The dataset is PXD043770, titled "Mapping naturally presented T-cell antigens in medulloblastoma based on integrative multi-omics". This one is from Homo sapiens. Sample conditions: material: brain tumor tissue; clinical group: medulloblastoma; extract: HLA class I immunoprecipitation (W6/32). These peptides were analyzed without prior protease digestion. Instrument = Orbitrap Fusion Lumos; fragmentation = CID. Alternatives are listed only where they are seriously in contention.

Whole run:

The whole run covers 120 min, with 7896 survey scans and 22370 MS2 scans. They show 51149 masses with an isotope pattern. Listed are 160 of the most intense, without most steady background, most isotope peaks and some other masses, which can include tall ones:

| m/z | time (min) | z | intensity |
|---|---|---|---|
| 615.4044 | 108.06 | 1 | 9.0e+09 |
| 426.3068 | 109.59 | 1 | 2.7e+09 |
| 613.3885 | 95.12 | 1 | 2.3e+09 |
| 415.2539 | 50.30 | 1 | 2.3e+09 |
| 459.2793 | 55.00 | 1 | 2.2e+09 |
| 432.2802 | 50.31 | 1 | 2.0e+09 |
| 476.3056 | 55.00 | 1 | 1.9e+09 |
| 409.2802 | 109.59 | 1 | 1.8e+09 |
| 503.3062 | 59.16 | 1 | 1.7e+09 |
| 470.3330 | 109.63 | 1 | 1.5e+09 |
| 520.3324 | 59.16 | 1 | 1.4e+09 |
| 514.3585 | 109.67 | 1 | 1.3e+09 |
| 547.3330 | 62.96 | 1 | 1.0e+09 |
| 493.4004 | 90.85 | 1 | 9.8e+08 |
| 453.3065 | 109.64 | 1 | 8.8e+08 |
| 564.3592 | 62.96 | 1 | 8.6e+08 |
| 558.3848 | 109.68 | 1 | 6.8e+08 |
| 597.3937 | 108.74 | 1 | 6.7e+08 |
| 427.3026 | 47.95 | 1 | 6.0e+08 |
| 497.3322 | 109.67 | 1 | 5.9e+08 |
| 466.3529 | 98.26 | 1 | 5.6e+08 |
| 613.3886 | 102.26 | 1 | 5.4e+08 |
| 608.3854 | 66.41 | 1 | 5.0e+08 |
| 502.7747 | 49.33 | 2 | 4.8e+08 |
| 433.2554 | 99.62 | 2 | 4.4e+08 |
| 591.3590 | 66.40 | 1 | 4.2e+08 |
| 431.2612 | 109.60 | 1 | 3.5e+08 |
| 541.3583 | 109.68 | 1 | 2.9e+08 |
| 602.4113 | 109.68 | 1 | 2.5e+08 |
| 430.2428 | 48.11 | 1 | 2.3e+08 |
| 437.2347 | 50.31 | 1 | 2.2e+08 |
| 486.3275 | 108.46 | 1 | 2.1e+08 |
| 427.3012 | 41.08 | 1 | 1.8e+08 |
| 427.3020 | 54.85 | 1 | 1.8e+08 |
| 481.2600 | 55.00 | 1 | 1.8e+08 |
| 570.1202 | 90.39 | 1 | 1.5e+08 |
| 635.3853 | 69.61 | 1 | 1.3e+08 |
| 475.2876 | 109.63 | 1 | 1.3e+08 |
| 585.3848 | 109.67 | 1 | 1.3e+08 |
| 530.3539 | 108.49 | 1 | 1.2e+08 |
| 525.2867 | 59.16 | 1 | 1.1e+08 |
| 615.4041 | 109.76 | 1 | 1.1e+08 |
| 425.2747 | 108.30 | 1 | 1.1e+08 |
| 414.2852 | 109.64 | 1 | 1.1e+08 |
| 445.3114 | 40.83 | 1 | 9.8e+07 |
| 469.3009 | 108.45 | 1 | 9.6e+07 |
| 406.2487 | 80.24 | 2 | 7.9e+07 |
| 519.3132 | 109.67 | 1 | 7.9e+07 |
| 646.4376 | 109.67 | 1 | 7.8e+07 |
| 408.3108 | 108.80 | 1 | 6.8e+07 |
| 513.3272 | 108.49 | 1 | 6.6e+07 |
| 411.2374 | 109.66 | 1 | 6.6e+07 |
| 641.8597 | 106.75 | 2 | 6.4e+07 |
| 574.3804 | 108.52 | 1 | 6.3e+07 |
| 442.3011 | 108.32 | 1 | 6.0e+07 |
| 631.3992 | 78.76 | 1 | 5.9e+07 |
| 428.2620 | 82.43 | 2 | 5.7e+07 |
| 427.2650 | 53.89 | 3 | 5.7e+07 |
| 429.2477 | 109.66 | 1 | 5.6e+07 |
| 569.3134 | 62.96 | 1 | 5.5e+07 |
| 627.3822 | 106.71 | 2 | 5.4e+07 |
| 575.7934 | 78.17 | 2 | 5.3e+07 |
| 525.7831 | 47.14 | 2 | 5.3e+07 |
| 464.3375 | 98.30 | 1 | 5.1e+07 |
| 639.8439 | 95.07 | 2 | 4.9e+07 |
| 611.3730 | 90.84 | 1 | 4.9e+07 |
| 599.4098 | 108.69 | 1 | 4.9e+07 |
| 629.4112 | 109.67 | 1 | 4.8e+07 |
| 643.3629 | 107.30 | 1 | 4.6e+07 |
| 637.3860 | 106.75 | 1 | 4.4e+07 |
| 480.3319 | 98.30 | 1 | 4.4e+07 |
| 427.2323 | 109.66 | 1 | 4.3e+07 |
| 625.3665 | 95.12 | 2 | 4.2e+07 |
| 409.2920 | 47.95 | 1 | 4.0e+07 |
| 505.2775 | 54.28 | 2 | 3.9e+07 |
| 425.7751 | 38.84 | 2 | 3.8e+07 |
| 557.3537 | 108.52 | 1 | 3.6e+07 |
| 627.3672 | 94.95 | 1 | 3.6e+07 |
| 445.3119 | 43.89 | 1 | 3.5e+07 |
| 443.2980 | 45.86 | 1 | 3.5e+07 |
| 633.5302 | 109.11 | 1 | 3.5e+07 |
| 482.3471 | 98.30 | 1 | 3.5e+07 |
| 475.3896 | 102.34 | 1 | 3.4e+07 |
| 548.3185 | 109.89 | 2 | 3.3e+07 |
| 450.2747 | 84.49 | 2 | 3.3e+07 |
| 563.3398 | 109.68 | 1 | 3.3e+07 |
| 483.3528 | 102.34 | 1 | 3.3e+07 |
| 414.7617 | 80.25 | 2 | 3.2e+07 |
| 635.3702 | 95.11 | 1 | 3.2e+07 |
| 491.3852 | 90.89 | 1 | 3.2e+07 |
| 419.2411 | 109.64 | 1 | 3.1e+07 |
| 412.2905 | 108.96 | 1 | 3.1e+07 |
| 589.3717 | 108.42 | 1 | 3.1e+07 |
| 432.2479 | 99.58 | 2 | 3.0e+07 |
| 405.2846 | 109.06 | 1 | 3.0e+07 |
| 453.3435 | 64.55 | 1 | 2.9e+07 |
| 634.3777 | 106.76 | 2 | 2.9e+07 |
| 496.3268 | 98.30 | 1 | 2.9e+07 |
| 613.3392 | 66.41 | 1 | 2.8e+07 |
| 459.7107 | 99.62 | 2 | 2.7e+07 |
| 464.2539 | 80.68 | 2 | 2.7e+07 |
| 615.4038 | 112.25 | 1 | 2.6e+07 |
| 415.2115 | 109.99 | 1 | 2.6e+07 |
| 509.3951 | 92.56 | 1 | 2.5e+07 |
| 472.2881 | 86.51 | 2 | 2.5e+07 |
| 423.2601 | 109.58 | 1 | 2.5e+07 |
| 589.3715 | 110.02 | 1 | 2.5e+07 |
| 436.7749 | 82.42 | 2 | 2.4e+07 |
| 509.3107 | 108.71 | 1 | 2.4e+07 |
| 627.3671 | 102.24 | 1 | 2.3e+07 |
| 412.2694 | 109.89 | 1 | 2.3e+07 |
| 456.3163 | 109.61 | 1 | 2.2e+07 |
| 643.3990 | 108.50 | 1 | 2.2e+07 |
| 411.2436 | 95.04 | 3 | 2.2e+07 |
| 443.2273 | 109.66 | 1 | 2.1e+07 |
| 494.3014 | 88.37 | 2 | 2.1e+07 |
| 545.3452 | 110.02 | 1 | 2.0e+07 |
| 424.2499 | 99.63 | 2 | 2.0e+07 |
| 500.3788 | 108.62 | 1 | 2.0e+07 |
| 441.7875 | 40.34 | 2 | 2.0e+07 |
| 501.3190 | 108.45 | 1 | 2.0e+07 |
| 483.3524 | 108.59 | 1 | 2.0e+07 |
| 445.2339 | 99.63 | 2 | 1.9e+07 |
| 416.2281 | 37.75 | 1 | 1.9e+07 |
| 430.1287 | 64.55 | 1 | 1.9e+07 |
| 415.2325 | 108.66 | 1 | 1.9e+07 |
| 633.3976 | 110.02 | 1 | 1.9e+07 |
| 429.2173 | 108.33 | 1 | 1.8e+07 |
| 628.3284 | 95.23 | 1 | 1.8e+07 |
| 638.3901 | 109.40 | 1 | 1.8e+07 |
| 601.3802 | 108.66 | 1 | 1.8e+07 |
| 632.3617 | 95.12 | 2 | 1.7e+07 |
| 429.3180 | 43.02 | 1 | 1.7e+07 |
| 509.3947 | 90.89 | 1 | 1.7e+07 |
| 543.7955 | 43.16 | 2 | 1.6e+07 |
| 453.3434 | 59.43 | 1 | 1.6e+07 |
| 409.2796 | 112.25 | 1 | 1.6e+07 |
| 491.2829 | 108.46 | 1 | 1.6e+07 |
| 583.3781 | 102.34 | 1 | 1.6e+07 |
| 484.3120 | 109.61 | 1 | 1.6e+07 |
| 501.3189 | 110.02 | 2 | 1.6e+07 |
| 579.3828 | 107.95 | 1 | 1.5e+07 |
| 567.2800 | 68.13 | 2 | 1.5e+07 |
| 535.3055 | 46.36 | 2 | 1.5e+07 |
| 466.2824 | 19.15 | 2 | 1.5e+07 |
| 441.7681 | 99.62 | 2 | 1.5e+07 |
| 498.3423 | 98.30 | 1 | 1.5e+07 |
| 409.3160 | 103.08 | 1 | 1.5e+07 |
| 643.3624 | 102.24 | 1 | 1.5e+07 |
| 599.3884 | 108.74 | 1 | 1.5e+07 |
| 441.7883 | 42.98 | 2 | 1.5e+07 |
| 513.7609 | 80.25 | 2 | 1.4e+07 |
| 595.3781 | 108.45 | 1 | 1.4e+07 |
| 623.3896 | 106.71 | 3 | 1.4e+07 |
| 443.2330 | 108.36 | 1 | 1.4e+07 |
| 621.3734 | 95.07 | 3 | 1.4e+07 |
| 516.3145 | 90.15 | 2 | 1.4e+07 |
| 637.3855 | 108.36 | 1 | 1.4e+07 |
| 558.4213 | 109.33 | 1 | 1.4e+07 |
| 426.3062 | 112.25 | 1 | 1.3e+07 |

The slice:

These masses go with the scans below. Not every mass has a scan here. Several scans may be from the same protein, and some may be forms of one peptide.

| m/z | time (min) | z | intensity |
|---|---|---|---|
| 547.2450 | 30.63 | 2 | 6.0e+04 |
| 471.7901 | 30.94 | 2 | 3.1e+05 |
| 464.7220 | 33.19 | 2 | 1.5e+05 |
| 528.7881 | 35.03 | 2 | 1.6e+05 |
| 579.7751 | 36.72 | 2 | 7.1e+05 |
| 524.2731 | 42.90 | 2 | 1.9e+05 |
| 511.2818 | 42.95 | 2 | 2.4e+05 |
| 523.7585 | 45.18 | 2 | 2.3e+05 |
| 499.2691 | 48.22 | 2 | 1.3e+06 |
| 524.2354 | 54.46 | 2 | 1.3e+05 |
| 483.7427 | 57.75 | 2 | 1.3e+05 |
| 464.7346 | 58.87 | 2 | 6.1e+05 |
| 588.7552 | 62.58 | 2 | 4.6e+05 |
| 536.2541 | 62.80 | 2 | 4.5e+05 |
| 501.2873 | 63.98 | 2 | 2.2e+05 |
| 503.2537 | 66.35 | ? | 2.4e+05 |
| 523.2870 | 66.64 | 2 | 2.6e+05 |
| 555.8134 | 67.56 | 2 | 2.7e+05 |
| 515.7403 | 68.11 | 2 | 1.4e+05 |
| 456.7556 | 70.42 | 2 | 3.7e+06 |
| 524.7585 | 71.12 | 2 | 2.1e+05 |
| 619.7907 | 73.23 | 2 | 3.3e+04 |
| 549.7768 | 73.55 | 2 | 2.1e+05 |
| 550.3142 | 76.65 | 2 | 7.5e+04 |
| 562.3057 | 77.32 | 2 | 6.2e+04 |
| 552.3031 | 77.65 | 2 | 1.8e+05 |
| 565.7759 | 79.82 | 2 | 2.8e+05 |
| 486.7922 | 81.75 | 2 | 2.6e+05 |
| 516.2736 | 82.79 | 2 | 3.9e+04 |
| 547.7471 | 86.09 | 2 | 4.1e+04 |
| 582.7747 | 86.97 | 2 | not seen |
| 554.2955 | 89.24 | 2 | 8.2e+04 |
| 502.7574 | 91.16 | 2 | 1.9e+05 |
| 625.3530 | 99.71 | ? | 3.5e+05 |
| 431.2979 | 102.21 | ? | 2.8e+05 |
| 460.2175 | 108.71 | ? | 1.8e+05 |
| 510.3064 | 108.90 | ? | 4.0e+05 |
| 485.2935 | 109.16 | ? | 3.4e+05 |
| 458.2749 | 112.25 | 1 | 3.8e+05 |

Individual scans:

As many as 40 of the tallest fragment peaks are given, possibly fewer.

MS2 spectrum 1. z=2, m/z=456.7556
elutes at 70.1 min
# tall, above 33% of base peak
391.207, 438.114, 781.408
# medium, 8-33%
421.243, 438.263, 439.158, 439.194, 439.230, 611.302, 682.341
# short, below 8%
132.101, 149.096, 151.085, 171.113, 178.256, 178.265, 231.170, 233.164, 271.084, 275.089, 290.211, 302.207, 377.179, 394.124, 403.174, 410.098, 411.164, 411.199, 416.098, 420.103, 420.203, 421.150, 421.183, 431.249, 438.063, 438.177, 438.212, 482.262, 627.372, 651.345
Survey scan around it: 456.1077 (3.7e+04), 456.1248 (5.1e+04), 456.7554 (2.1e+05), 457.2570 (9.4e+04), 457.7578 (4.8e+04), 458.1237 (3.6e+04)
Peptide candidates:
1. VADPVEAVL [0.99]
Source protein: Nuclear mitotic apparatus protein 1 (NUMA1, Q14980)
Fragment ions:
y1: 132.101
b2: 171.113
y2: 231.170
y3: 302.207
y4: 431.249
b5: 482.262
b6: 611.302
y6: 627.372
b7: 682.341
b8: 781.408

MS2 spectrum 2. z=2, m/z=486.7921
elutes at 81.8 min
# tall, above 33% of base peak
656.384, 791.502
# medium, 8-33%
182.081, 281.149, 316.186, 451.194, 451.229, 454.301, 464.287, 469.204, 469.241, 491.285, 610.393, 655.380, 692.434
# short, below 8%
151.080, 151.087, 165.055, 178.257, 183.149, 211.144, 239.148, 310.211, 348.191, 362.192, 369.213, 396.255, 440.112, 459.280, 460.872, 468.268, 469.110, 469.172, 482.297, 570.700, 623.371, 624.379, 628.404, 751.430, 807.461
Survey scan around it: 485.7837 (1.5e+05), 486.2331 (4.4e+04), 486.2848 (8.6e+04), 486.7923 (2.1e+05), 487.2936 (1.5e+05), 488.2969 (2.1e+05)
Peptide candidates:
1. LPTGIPIVY [0.99]
Source protein: Phosphoglycerate mutase 2 (PGAM2, P15259) (or a close relative)
Fragment ions:
y1: 182.081
a2: 183.149
b2: 211.144
y2: 281.149
internal-PIV: 310.211
b4: 369.213
a5: 454.301
b5-H2O: 464.287
b5: 482.297
y4: 491.285
b7: 692.434
b8: 791.502
Likely also present: IYAPPLPSL, 2+, precursor 485.78. Ions: y3 316.186, b3 348.191, y6 623.371, b6 655.380

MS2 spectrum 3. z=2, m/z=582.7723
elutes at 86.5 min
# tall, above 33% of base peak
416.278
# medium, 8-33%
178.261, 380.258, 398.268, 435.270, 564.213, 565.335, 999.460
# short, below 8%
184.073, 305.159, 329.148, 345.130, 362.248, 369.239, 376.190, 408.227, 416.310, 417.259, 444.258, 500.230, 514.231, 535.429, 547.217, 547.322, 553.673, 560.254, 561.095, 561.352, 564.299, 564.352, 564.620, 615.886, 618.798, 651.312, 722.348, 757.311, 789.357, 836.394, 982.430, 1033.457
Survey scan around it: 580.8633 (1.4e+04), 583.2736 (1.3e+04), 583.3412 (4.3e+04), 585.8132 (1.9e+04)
Peptide candidates:
1. FFIDQANYF [0.99]
Source protein: Neurobeachin-like protein 2 (NBEAL2, Q6ZNJ1)
Fragment ions:
y2: 329.148
b3: 408.227
y4: 514.231
b5: 651.312
b6: 722.348
y6: 757.311
b7: 836.394
b8-NH3: 982.430
b8: 999.460

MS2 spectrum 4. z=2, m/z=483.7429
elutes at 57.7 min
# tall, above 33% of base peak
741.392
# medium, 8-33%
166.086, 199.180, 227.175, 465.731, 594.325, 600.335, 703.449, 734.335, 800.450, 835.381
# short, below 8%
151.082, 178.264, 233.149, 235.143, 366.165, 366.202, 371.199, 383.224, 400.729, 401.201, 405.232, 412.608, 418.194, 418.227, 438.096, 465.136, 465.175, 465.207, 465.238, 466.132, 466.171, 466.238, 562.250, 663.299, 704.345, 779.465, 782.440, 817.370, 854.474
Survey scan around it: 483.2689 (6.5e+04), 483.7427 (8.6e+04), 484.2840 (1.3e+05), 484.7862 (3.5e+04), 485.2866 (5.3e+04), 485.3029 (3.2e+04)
Peptide candidates:
1. FPSTETATL [0.90]
Source protein: Protein PRRC2C (PRRC2C, Q9Y520)
Fragment ions:
y2: 233.149
y4: 405.232
b5: 562.250
b6: 663.299
y7-H2O: 704.345
b7: 734.335
b8-H2O: 817.370
b8: 835.381
Likely also present: DASKVVTVF, 2+, precursor 483.27. Ions: y1 166.086, y3 366.202, b6 600.335, y7 779.465, b8 800.450

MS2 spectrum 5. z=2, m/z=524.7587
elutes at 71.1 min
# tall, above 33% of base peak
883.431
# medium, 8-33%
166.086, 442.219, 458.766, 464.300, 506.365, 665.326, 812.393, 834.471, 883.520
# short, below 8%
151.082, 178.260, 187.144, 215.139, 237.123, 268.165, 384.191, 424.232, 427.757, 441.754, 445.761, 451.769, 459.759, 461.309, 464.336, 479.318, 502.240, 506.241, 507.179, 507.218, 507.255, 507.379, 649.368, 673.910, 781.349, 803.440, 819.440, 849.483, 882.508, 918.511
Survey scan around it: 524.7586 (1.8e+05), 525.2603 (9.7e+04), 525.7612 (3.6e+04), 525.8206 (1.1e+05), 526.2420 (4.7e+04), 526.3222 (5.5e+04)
Peptide candidates:
1. VPAPDGQFAF [0.90]
Source protein: Transcription factor HES-1 (HES1, Q14469)
Fragment ions:
y1: 166.086
y2: 237.123
b3: 268.165
y3: 384.191
b7: 665.326
y7: 781.349
b8: 812.393
b9: 883.431

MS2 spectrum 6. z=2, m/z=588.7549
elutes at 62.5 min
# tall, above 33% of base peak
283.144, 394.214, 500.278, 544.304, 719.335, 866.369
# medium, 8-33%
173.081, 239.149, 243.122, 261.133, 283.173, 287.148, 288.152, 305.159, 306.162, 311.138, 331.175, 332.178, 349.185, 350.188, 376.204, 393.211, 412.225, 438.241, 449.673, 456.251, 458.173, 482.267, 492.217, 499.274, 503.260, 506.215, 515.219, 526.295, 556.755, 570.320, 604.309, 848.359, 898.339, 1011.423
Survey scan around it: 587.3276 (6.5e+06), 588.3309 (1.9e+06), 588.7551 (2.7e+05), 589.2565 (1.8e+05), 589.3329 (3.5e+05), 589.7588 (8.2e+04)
Peptide candidates:
1. FYM(ox)DTSHLF [0.99]
Source protein: Protein PRRC2C (PRRC2C, Q9Y520)
Fragment ions:
a2: 283.144
b2: 311.138
b7++: 449.673
b3: 458.173
y4: 503.260
b8++: 506.215
y8++: 515.219
precursor-CH4SO++: 556.755
y5: 604.309
y6: 719.335
y7-H2O: 848.359
y7: 866.369
b7: 898.339
b8: 1011.423

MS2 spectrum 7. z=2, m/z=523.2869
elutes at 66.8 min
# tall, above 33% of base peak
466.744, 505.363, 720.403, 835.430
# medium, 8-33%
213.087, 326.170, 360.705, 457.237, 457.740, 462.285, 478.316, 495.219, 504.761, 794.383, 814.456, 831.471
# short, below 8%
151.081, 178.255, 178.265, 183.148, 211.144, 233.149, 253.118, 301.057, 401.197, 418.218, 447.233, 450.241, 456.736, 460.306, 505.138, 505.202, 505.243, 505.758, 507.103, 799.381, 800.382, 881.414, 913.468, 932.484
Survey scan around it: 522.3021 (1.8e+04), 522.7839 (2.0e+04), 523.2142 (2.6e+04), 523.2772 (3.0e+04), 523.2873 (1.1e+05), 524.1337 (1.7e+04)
Peptide candidates:
1. LPDPSRFTL [0.99]
Source protein: MAP kinase-activating death domain protein (MADD, Q8WXG6)
Fragment ions:
a2: 183.148
b2: 211.144
internal-PD: 213.087
y2: 233.149
b3: 326.170
y6++: 360.705
y7++: 418.218
b8++: 457.740
y8++: 466.744
y6: 720.403
y7: 835.430
y8: 932.484

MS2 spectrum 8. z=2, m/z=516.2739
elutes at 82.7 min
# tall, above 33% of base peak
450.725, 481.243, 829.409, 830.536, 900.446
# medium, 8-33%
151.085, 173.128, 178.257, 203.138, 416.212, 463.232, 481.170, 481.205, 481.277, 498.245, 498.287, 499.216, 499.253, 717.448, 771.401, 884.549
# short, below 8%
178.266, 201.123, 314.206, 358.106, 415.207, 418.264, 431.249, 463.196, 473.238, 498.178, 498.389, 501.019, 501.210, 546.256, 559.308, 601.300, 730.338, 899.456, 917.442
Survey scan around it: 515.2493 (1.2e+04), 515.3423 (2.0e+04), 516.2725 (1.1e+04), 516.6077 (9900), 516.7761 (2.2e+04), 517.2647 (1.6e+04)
Peptide candidates:
1. DPFIQEVAL [0.99]
Source protein: Armadillo repeat-containing X-linked protein 1 (ARMCX1, Q9P291)
Fragment ions:
y2: 203.138
y4: 431.249
b4: 473.238
y5: 559.308
b5: 601.300
b6: 730.338
b7: 829.409
b8: 900.446

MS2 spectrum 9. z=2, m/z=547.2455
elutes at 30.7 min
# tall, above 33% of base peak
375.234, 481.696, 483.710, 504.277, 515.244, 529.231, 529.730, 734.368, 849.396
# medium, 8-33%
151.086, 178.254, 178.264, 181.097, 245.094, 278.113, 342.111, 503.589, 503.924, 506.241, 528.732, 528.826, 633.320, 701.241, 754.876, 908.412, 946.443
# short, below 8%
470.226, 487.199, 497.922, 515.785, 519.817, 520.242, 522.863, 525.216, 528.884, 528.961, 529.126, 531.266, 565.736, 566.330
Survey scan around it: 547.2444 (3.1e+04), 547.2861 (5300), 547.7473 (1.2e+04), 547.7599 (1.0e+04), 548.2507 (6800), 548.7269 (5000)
Peptide candidates:
1. M(ox)PDTEESRL [0.99]
Source protein: Rho guanine nucleotide exchange factor TIAM1 (TIAM1, Q13009)
Fragment ions:
b2-CH4SO: 181.097
b2: 245.094
b3-H2O: 342.111
y3: 375.234
b8++: 481.696
y4: 504.277
precursor-CH4SO++: 515.244
y5: 633.320
b6-H2O: 701.241
y6: 734.368
y7: 849.396
y8: 946.443

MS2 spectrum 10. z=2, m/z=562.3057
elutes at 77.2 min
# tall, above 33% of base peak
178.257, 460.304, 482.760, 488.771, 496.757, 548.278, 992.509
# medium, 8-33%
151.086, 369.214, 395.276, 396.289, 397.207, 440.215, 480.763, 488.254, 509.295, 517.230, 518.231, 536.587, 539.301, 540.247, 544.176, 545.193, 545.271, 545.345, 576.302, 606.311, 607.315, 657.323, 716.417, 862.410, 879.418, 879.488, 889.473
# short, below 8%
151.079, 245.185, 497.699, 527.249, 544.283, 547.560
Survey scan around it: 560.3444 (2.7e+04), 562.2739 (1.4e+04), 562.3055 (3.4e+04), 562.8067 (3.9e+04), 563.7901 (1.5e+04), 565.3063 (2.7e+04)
Peptide candidates:
1. FPYKIDDIL [0.99]
Source protein: Armadillo repeat-containing X-linked protein 1 (ARMCX1, Q9P291)
Fragment ions:
y2: 245.185
b7++: 440.215
y8++: 488.771
b8++: 496.757
y6: 716.417
b7: 879.418
y7: 879.488
b8: 992.509

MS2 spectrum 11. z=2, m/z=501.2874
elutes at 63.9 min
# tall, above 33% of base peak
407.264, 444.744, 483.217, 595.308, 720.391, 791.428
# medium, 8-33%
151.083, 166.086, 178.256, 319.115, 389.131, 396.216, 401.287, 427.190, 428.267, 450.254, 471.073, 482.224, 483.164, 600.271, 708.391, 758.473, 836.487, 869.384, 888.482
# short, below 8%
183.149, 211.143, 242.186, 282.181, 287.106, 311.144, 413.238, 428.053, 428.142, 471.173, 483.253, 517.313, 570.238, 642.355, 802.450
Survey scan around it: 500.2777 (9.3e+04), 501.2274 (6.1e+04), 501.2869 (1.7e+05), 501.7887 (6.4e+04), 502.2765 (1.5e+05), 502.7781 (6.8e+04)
Peptide candidates:
1. IPAPTDLKF [0.99]
Source protein: Fibronectin (FN1, P02751)
Fragment ions:
y1: 166.086
a2: 183.149
b2: 211.143
internal-LK: 242.186
b3: 282.181
y7++: 396.216
y3: 407.264
y8++: 444.744
internal-PAPTD: 482.224
b6: 595.308
b7: 708.391
y6: 720.391
y7: 791.428
b8: 836.487
y8: 888.482

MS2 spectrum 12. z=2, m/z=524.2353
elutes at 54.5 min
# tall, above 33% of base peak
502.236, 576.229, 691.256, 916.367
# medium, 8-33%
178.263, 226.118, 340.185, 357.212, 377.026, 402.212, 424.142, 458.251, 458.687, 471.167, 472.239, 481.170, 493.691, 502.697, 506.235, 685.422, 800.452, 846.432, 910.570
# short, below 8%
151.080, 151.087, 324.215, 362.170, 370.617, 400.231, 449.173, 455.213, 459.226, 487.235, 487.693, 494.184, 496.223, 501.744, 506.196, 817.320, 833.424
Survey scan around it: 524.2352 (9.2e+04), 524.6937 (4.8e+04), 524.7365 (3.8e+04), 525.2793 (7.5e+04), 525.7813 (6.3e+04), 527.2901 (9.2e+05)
Peptide candidates:
1. YPDAEDPQL [0.90]
Source protein: PH and SEC7 domain-containing protein 2 (PSD2, Q9BQI7)
Fragment ions:
internal-PQ: 226.118
y3-NH3: 340.185
y3: 357.212
y4-NH3: 455.213
y4: 472.239
b5: 576.229
b6: 691.256
b8: 916.367
Likely also present: VFDPVQKTL, 2+, precursor 523.80. Ions: b3 362.170, b4 459.226, y6 685.422, y7 800.452

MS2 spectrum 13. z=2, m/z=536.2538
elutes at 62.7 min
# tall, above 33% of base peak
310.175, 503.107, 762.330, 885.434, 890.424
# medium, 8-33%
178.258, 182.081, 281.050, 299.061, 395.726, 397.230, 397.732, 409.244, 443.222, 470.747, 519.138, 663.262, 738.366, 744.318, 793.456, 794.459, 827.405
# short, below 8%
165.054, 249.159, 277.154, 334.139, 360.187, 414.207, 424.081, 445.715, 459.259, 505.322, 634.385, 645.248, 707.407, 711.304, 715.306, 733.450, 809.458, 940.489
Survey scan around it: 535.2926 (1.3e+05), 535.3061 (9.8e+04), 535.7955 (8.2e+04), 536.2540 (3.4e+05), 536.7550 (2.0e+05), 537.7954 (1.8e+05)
Peptide candidates:
1. DAFDDVVKY [0.99]
Source protein: Formin-like protein 2 (FMNL2, Q96PY5)
Fragment ions:
y1: 182.081
y2: 310.175
b3: 334.139
y3: 409.244
y7++: 443.222
b8++: 445.715
b6-H2O: 645.248
b6: 663.262
y6: 738.366
b7-H2O: 744.318
b7: 762.330
y7: 885.434
b8: 890.424

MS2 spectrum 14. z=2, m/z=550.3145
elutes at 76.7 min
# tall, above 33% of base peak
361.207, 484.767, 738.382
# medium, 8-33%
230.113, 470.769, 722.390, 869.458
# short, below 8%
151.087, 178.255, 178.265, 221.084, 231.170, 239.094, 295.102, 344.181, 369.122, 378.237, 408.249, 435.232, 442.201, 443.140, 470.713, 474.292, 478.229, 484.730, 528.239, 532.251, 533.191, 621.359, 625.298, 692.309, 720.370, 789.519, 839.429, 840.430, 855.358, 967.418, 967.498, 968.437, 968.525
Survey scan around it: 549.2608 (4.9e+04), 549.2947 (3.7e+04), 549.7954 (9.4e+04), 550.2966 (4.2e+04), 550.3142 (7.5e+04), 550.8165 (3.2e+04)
Peptide candidates:
1. M(ox)YGKIIFVL [0.99]
Source protein: Glycophorin-A (GYPA, P02724) (or a close relative)
Fragment ions:
y2: 231.170
y3: 378.237
b7++: 435.232
b8++: 484.767
b6: 722.390
y7: 789.519
b7: 869.458
b8: 968.525
Likely also present: VYSQFITQL, 2+, precursor 549.80. Ions: y3 361.207, y4 474.292, b4 478.229, y5 621.359, b5 625.298, b6 738.382, b7 839.429

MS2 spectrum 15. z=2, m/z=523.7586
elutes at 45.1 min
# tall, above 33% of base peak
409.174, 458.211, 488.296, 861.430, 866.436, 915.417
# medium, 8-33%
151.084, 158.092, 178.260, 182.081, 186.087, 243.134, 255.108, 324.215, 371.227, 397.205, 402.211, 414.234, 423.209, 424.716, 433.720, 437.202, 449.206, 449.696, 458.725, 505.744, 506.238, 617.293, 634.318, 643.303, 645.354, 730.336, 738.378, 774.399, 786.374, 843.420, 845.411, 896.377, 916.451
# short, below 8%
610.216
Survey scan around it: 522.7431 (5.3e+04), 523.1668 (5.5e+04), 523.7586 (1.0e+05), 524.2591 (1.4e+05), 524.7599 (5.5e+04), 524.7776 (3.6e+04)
Peptide candidates:
1. NASEDRLEL [0.99]
Source protein: Deubiquitinating protein VCPIP1 (VCPIP1, Q96JH7)
Fragment ions:
a2: 158.092
b2: 186.087
y2-H2O: 243.134
b3-H2O: 255.108
b8-H2O++: 449.206
b8-NH3++: 449.696
b8++: 458.211
y5: 645.354
y6: 774.399
b7: 786.374
y7-H2O: 843.420
y7: 861.430
b8: 915.417
Likely also present: KYLDNPNAL, 2+, precursor 524.28. Ions: y4 414.234, b5 634.318, y6 643.303, b7 845.411, b8 916.451

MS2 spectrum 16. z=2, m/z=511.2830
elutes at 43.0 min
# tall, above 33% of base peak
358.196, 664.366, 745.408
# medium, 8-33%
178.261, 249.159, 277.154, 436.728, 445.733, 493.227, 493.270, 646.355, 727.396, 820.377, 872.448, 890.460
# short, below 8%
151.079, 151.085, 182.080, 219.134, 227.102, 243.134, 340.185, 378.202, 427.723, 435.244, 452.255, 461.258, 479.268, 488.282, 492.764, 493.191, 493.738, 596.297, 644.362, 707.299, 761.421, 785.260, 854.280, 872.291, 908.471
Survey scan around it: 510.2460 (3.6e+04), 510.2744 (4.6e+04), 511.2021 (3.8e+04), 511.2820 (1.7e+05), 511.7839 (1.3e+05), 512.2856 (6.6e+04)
Peptide candidates:
1. IYTKGTPEI [0.99]
Source protein: PH and SEC7 domain-containing protein 3 (PSD3, Q9NYI0)
Fragment ions:
internal-PE: 227.102
y2-H2O: 243.134
a2: 249.159
b2: 277.154
y3-H2O: 340.185
y3: 358.196
b3: 378.202
b8-H2O++: 436.728
b8++: 445.733
b4-H2O: 488.282
y6: 644.362
b6-H2O: 646.355
b6: 664.366
y7-H2O: 727.396
y7: 745.408
b7: 761.421
b8-H2O: 872.448
b8: 890.460
y8: 908.471

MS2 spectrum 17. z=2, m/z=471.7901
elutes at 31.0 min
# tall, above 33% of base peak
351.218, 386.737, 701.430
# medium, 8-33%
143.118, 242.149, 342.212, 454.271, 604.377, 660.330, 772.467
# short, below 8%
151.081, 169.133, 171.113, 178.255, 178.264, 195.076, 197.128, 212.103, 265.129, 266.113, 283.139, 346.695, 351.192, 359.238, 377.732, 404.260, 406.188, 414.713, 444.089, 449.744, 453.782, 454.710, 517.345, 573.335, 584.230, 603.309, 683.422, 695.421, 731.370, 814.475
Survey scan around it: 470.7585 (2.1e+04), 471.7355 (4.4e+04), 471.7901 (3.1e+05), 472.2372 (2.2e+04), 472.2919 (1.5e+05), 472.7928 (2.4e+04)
Peptide candidates:
1. GLAPSIRTK [0.99]
Source protein: Tenascin (TNC, P24821)
Fragment ions:
a2: 143.118
b2: 171.113
b3: 242.149
y6-H2O++: 342.212
y6++: 351.218
y7-H2O++: 377.732
y7++: 386.737
y3: 404.260
y4: 517.345
y5: 604.377
y6-H2O: 683.422
b7: 695.421
y6: 701.430
y7: 772.467

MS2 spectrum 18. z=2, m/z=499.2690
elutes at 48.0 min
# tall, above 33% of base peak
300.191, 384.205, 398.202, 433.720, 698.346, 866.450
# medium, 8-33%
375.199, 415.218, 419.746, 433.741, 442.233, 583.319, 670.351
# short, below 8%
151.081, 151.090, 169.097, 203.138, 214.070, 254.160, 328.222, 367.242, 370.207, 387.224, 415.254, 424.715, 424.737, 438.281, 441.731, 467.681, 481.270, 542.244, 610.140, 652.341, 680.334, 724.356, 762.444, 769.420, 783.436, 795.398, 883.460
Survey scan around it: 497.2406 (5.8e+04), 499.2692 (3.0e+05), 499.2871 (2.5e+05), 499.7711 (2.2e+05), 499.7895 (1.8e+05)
Peptide candidates:
1. RPDTLDPAL [0.99]
Source protein: 26S proteasome regulatory subunit 7 (PSMC2, P35998) (or a close relative)
Fragment ions:
internal-PA: 169.097
y2: 203.138
b2: 254.160
y3: 300.191
b7++: 398.202
y4: 415.218
b8-H2O++: 424.715
b8++: 433.720
internal-PDTLD: 542.244
b5: 583.319
b6-H2O: 680.334
b6: 698.346
b7: 795.398
Likely also present: RPITDSPVL, 2+, precursor 499.29. Ions: y3 328.222, b3 367.242, y4 415.254, b6 670.351

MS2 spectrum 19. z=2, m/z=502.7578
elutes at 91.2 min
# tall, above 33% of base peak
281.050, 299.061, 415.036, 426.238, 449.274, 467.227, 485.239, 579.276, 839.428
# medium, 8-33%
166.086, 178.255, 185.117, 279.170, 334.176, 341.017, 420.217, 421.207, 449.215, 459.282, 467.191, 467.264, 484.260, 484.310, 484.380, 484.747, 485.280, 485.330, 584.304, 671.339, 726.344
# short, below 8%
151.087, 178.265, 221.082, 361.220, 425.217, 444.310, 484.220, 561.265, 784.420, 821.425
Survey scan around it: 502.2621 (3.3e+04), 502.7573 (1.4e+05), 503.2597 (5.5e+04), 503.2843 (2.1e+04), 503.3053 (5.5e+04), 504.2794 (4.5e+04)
Peptide candidates:
1. GYISSAFLF [0.99]
Source protein: Amine oxidase [copper-containing] 3 (AOC3, Q16853)
Fragment ions:
y1: 166.086
y2: 279.170
b3: 334.176
b4: 421.207
y3: 426.238
b6-H2O: 561.265
b6: 579.276
y5: 584.304
y6: 671.339
b7: 726.344
y7: 784.420
b8-H2O: 821.425
b8: 839.428

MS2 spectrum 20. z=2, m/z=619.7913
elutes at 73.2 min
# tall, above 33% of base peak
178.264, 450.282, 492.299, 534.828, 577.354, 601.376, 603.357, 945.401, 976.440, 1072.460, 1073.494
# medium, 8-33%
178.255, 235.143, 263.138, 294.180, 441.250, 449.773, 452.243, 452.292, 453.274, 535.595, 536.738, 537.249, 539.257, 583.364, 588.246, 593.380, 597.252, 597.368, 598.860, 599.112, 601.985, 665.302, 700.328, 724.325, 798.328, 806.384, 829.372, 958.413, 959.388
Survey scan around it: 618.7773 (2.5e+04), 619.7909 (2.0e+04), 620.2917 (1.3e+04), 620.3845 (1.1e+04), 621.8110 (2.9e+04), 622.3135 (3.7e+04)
Peptide candidates:
1. VYFEGSDFKF [0.99]
Source protein: Protein SHQ1 homolog (SHQ1, Q6PI26)
Fragment ions:
a2: 235.143
b2: 263.138
y2: 294.180
y3: 441.250
b9++: 537.249
y6: 700.328
b7: 798.328
y7: 829.372
b8: 945.401
y8: 976.440
b9: 1073.494

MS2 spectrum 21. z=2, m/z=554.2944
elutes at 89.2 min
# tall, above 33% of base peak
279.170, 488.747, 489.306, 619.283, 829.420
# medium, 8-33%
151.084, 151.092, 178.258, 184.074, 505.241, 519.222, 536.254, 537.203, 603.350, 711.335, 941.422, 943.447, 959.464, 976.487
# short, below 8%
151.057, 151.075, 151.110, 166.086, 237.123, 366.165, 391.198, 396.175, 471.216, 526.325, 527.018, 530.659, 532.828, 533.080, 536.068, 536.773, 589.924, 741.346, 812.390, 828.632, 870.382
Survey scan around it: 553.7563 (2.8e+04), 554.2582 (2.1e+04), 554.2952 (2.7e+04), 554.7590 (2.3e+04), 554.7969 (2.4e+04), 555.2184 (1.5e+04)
Peptide candidates:
1. NYLNNPLFL [0.99]
Source protein: PHD finger protein 21B (PHF21B, Q96EK2)
Fragment ions:
y2: 279.170
b3: 391.198
y4: 489.306
b4: 505.241
y5: 603.350
b5: 619.283
b7-NH3: 812.390
b7: 829.420
b8-NH3: 959.464
b8: 976.487

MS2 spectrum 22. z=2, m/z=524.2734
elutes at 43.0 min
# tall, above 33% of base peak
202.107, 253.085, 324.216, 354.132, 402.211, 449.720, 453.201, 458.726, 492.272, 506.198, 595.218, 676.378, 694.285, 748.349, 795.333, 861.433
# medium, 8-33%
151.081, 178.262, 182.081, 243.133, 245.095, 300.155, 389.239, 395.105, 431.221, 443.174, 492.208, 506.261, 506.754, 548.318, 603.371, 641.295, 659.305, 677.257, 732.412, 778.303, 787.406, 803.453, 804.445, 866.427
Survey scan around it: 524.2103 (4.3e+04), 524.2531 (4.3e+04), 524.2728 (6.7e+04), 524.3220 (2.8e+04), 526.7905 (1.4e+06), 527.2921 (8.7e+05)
Peptide candidates:
1. M(ox)PAETIKEL [0.99]
Source protein: Protein bicaudal C homolog 1 (BICC1, Q9H694)
Fragment ions:
y2-H2O: 243.133
b2: 245.095
y3: 389.239
b8-H2O++: 449.720
b8++: 458.726
precursor-CH4SO++: 492.272
y5: 603.371
b6-H2O: 641.295
b6: 659.305
y6: 732.412
b7: 787.406
y7: 803.453
Likely also present: DAISKTYSY, 2+, precursor 524.25. Ions: y1 182.081, b3 300.155, y6 748.349, y7 861.433, b8 866.427

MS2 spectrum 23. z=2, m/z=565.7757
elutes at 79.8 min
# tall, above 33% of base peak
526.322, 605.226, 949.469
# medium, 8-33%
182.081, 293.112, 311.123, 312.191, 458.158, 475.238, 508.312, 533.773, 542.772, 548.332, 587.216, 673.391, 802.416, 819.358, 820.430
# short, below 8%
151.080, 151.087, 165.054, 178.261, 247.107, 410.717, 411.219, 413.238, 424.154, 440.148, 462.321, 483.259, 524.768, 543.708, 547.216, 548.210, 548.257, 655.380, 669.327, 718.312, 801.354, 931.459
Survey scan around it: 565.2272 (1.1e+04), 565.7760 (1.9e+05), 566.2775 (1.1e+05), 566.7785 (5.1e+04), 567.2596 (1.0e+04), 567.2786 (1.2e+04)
Peptide candidates:
1. TPITIFM(ox)EY [0.95]
Source protein: Integrin alpha-V (ITGAV, P06756)
Fragment ions:
y1: 182.081
y2-H2O: 293.112
y2: 311.123
b3: 312.191
b4: 413.238
internal-FM(ox)E: 424.154
y3-H2O: 440.148
y3: 458.158
b5-H2O: 508.312
b5: 526.322
precursor-CH4SO++: 533.773
y4-H2O: 587.216
y4: 605.226
b6-H2O: 655.380
b6: 673.391
y5: 718.312
y6-H2O: 801.354
b7-H2O: 802.416
y6: 819.358
b7: 820.430
b8-H2O: 931.459
b8: 949.469

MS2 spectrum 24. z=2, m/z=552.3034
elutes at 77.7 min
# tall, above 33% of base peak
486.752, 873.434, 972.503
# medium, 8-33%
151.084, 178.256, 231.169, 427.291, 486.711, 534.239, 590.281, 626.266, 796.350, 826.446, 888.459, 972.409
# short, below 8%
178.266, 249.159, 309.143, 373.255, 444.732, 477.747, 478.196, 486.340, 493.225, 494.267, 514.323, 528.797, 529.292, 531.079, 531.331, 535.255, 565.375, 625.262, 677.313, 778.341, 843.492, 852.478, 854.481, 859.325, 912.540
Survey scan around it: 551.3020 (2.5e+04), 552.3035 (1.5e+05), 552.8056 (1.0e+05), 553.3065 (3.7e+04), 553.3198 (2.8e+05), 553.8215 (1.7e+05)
Peptide candidates:
1. LPDYTSPVVL [0.90]
Source protein: Developmentally-regulated GTP-binding protein 1 (DRG1, Q9Y295)
Fragment ions:
y2: 231.169
y4: 427.291
y5: 514.323
b5: 590.281
b6: 677.313
b8: 873.434
b9: 972.503

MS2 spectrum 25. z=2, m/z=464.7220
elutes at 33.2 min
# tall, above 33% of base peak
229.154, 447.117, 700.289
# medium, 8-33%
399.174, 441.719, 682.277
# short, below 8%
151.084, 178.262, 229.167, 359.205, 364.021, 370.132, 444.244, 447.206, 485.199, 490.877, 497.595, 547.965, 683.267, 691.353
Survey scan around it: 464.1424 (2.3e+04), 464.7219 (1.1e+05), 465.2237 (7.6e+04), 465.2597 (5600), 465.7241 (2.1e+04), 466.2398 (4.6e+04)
Peptide candidates:
1. NPSGESQPL [0.90]
Source protein: Fibronectin (FN1, P02751)
Fragment ions:
y2: 229.154
y4: 444.244
b5: 485.199
b7-H2O: 682.277
b7-NH3: 683.267
b7: 700.289

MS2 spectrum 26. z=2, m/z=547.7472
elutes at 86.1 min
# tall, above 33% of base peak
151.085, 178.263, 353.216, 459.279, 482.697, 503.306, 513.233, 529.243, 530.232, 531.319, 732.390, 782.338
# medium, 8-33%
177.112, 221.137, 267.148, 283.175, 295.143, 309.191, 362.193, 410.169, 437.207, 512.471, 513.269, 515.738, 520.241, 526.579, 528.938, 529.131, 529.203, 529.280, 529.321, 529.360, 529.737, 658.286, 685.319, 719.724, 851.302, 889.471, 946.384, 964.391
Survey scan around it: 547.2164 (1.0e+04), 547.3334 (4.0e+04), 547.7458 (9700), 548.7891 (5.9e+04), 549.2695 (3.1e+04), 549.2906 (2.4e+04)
Peptide candidates:
1. FFDFTGM(ox)TL [0.90]
Source protein: PH and SEC7 domain-containing protein 3 (PSD3, Q9NYI0)
Fragment ions:
a2: 267.148
b2: 295.143
b3: 410.169
y4: 437.207
y5-H2O: 520.241
b5: 658.286
y6: 685.319
y7-H2O: 782.338

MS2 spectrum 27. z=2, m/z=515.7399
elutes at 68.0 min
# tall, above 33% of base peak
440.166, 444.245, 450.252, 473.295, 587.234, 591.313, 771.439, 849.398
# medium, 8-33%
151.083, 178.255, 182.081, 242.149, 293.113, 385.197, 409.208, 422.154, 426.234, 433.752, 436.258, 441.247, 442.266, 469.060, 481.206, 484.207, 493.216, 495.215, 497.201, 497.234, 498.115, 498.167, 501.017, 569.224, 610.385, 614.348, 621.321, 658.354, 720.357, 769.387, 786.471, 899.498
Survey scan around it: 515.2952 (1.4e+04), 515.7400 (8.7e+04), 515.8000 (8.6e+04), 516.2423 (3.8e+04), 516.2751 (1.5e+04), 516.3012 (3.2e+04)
Peptide candidates:
1. TGATIFEEY [0.99]
Source protein: ER degradation-enhancing alpha-mannosidase-like protein 3 (EDEM3, Q9BZQ6)
Fragment ions:
y1: 182.081
y2-H2O: 293.113
y3-H2O: 422.154
b5-H2O: 426.234
y3: 440.166
b5: 444.245
y4-H2O: 569.224
y4: 587.234
b6: 591.313
b7: 720.357
b8: 849.398

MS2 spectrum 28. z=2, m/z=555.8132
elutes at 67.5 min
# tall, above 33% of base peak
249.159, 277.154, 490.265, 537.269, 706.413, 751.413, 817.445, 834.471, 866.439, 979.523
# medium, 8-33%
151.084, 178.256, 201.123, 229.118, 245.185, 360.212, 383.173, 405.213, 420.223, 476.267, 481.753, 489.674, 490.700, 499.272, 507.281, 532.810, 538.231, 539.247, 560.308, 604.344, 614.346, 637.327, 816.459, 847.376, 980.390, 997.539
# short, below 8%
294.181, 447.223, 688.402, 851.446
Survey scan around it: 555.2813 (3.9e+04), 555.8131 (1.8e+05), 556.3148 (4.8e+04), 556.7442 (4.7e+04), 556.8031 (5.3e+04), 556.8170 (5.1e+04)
Peptide candidates:
1. IYQKAFDLI [0.99]
Source protein: Importin subunit alpha-7 (KPNA6, O60684) (or a close relative)
Fragment ions:
internal-DL-CO: 201.123
internal-DL: 229.118
y2: 245.185
a2: 249.159
b2: 277.154
y3: 360.212
b3: 405.213
internal-YQK: 420.223
internal-AFDL: 447.223
b8-NH3++: 481.753
b8++: 490.265
y8++: 499.272
y4: 507.281
y5-H2O: 560.308
b5: 604.344
y6-H2O: 688.402
y6: 706.413
b6: 751.413
y7-H2O: 816.459
y7-NH3: 817.445
y7: 834.471
b7: 866.439
b8: 979.523
y8: 997.539

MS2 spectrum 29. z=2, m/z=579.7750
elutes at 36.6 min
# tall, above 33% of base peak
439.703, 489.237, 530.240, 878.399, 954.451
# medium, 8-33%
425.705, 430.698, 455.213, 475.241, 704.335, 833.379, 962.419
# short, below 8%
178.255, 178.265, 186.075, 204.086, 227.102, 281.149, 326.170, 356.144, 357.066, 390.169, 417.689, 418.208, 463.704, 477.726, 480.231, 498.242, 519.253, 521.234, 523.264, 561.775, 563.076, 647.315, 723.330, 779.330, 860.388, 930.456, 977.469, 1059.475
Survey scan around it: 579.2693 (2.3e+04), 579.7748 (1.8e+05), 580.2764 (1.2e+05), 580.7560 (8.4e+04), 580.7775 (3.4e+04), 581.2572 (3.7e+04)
Peptide candidates:
1. VPEEGGATHVY [0.99]
Source protein: A-kinase-interacting protein 1 (AKIP1, Q9NQ31)
Fragment ions:
internal-PE: 227.102
y2: 281.149
b3: 326.170
internal-PEE: 356.144
y3: 418.208
b9-H2O++: 430.698
b9++: 439.703
b4: 455.213
b10-H2O++: 480.231
b10++: 489.237
y4: 519.253
y10-H2O++: 521.234
y10++: 530.240
y6: 647.315
y7: 704.335
b8-H2O: 723.330
y8: 833.379
b9-H2O: 860.388
b9: 878.399
y9: 962.419
b10: 977.469
y10: 1059.475

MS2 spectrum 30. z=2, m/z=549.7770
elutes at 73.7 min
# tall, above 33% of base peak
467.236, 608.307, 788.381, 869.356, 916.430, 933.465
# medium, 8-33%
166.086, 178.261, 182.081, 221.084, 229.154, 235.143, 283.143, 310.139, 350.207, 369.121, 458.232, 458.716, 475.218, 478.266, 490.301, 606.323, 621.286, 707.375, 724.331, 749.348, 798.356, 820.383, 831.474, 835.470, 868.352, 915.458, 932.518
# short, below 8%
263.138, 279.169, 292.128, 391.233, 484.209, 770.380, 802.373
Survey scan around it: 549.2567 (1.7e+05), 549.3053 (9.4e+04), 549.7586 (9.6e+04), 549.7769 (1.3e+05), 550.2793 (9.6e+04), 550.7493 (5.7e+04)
Peptide candidates:
1. EYTVQQALF [0.99]
Source protein: A-kinase anchor protein 11 (AKAP11, Q9UKA4)
Fragment ions:
y1: 166.086
y2: 279.169
y3: 350.207
b4-H2O: 475.218
y4: 478.266
y5: 606.323
b5: 621.286
b6: 749.348
b7-H2O: 802.373
b7: 820.383
b8-H2O: 915.458
b8: 933.465
Likely also present: VYKVPPFTF, 2+, precursor 549.31. Ions: b2 263.138, b3 391.233, b4 490.301, y5 608.307, y6 707.375, b7 831.474, y7 835.470, b8 932.518

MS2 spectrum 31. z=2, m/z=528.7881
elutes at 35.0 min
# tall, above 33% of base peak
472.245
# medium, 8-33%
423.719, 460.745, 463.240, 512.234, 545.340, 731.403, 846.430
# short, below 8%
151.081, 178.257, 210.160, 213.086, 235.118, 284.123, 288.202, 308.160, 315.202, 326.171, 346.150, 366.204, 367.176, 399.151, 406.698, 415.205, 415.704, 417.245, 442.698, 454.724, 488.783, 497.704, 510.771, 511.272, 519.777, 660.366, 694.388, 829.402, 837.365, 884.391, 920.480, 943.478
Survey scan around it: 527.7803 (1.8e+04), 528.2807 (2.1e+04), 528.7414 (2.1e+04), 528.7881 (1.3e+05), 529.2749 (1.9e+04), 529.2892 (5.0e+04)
Peptide candidates:
1. LPDADKERL [0.99]
Source protein: Alpha-actinin-1 (ACTN1, P12814)
Fragment ions:
internal-PD: 213.086
internal-PDA: 284.123
y2: 288.202
b3-H2O: 308.160
b3: 326.171
y6++: 366.204
internal-PDAD: 399.151
y7-NH3++: 415.205
y3: 417.245
y7++: 423.719
b8-NH3++: 454.724
b8++: 463.240
y8++: 472.245
b5: 512.234
precursor-H2O++: 519.777
y4: 545.340
y5: 660.366
y6: 731.403
y7-NH3: 829.402
y7: 846.430
y8: 943.478

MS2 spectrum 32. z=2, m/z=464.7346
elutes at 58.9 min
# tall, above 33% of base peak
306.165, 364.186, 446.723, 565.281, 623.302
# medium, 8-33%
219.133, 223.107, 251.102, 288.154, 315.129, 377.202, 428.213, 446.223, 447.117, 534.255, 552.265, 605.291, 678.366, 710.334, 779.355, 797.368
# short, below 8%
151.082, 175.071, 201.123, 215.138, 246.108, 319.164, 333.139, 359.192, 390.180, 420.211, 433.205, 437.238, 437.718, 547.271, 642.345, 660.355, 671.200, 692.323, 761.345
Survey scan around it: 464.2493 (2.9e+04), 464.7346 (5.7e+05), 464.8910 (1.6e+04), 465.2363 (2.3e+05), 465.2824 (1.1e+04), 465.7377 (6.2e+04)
Peptide candidates:
1. SYLTSASSL [0.99]
Source protein: E3 ubiquitin-protein ligase UBR5 (UBR5, O95071)
Fragment ions:
internal-SS: 175.071
y2-H2O: 201.123
internal-LT: 215.138
y2: 219.133
a2: 223.107
internal-SAS: 246.108
b2: 251.102
y3-H2O: 288.154
y3: 306.165
internal-SASS: 333.139
y4-H2O: 359.192
b3: 364.186
y4: 377.202
y5-H2O: 446.223
b5-H2O: 534.255
y6-H2O: 547.271
b5: 552.265
y6: 565.281
b6-H2O: 605.291
b6: 623.302
y7-H2O: 660.355
y7: 678.366
b7-H2O: 692.323
b7: 710.334
b8-H2O: 779.355
b8: 797.368

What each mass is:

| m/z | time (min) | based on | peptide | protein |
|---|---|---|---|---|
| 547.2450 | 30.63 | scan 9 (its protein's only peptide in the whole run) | M(ox)PDTEESRL | TIAM1 (rests on one peptide) |
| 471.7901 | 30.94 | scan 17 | GLAPSIRTK | TNC |
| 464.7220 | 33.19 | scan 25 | NPSGESQPL | FN1 |
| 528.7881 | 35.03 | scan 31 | LPDADKERL | ACTN1 |
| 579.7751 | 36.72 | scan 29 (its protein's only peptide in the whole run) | VPEEGGATHVY | AKIP1 (rests on one peptide) |
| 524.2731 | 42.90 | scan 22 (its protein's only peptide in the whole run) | M(ox)PAETIKEL | BICC1 (rests on one peptide) |
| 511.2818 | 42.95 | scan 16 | IYTKGTPEI | PSD3 |
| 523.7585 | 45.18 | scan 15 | NASEDRLEL | VCPIP1 |
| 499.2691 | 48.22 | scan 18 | RPDTLDPAL | PSMC2 (or a close relative) |
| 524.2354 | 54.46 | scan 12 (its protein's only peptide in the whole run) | YPDAEDPQL | PSD2 (rests on one peptide) |
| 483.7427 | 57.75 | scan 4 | FPSTETATL | PRRC2C |
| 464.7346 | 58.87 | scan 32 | SYLTSASSL | UBR5 |
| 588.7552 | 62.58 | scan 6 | FYM(ox)DTSHLF | PRRC2C |
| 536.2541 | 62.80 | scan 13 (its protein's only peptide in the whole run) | DAFDDVVKY | FMNL2 (rests on one peptide) |
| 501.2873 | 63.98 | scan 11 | IPAPTDLKF | FN1 |
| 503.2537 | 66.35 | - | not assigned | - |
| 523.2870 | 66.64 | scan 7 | LPDPSRFTL | MADD |
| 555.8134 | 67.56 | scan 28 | IYQKAFDLI | KPNA6 (or a close relative) |
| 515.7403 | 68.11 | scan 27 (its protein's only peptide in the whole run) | TGATIFEEY | EDEM3 (rests on one peptide) |
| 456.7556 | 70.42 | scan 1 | VADPVEAVL | NUMA1 |
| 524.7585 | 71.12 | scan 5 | VPAPDGQFAF | HES1 |
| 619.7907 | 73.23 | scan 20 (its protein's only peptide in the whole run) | VYFEGSDFKF | SHQ1 (rests on one peptide) |
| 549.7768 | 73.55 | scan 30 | EYTVQQALF | AKAP11 |
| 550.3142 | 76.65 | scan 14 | M(ox)YGKIIFVL | GYPA (or a close relative) |
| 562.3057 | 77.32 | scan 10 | FPYKIDDIL | ARMCX1 |
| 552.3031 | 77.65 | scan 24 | LPDYTSPVVL | DRG1 |
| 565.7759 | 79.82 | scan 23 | TPITIFM(ox)EY | ITGAV |
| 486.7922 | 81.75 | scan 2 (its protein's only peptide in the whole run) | LPTGIPIVY | PGAM2 (or a close relative) (rests on one peptide) |
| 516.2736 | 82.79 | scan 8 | DPFIQEVAL | ARMCX1 |
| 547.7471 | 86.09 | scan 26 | FFDFTGM(ox)TL | PSD3 |
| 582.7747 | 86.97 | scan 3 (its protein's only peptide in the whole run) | FFIDQANYF | NBEAL2 (rests on one peptide) |
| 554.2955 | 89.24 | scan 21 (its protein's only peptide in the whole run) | NYLNNPLFL | PHF21B (rests on one peptide) |
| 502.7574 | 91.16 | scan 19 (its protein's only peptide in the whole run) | GYISSAFLF | AOC3 (rests on one peptide) |
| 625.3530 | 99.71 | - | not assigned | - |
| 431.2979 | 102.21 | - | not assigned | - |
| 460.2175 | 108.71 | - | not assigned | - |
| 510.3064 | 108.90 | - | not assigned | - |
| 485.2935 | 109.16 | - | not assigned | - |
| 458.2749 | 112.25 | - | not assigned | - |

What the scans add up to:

- Scans 4 and 6: 2 peptides of Protein PRRC2C (PRRC2C, Q9Y520). These scans cover residues 1087-1095 and 2390-2398 of its 2896 residues.
- Scans 8 and 10: 2 peptides of Armadillo repeat-containing X-linked protein 1 (ARMCX1, Q9P291). These scans cover residues 194-202 and 219-227 of its 453 residues.
- Scans 11 and 25: 2 peptides of Fibronectin (FN1, P02751). These scans cover residues 1707-1715 and 1813-1821 of its 2477 residues.
- Scans 16 and 26: 2 peptides of PH and SEC7 domain-containing protein 3 (PSD3, Q9NYI0). These scans cover residues 532-540 and 624-632 of its 1048 residues.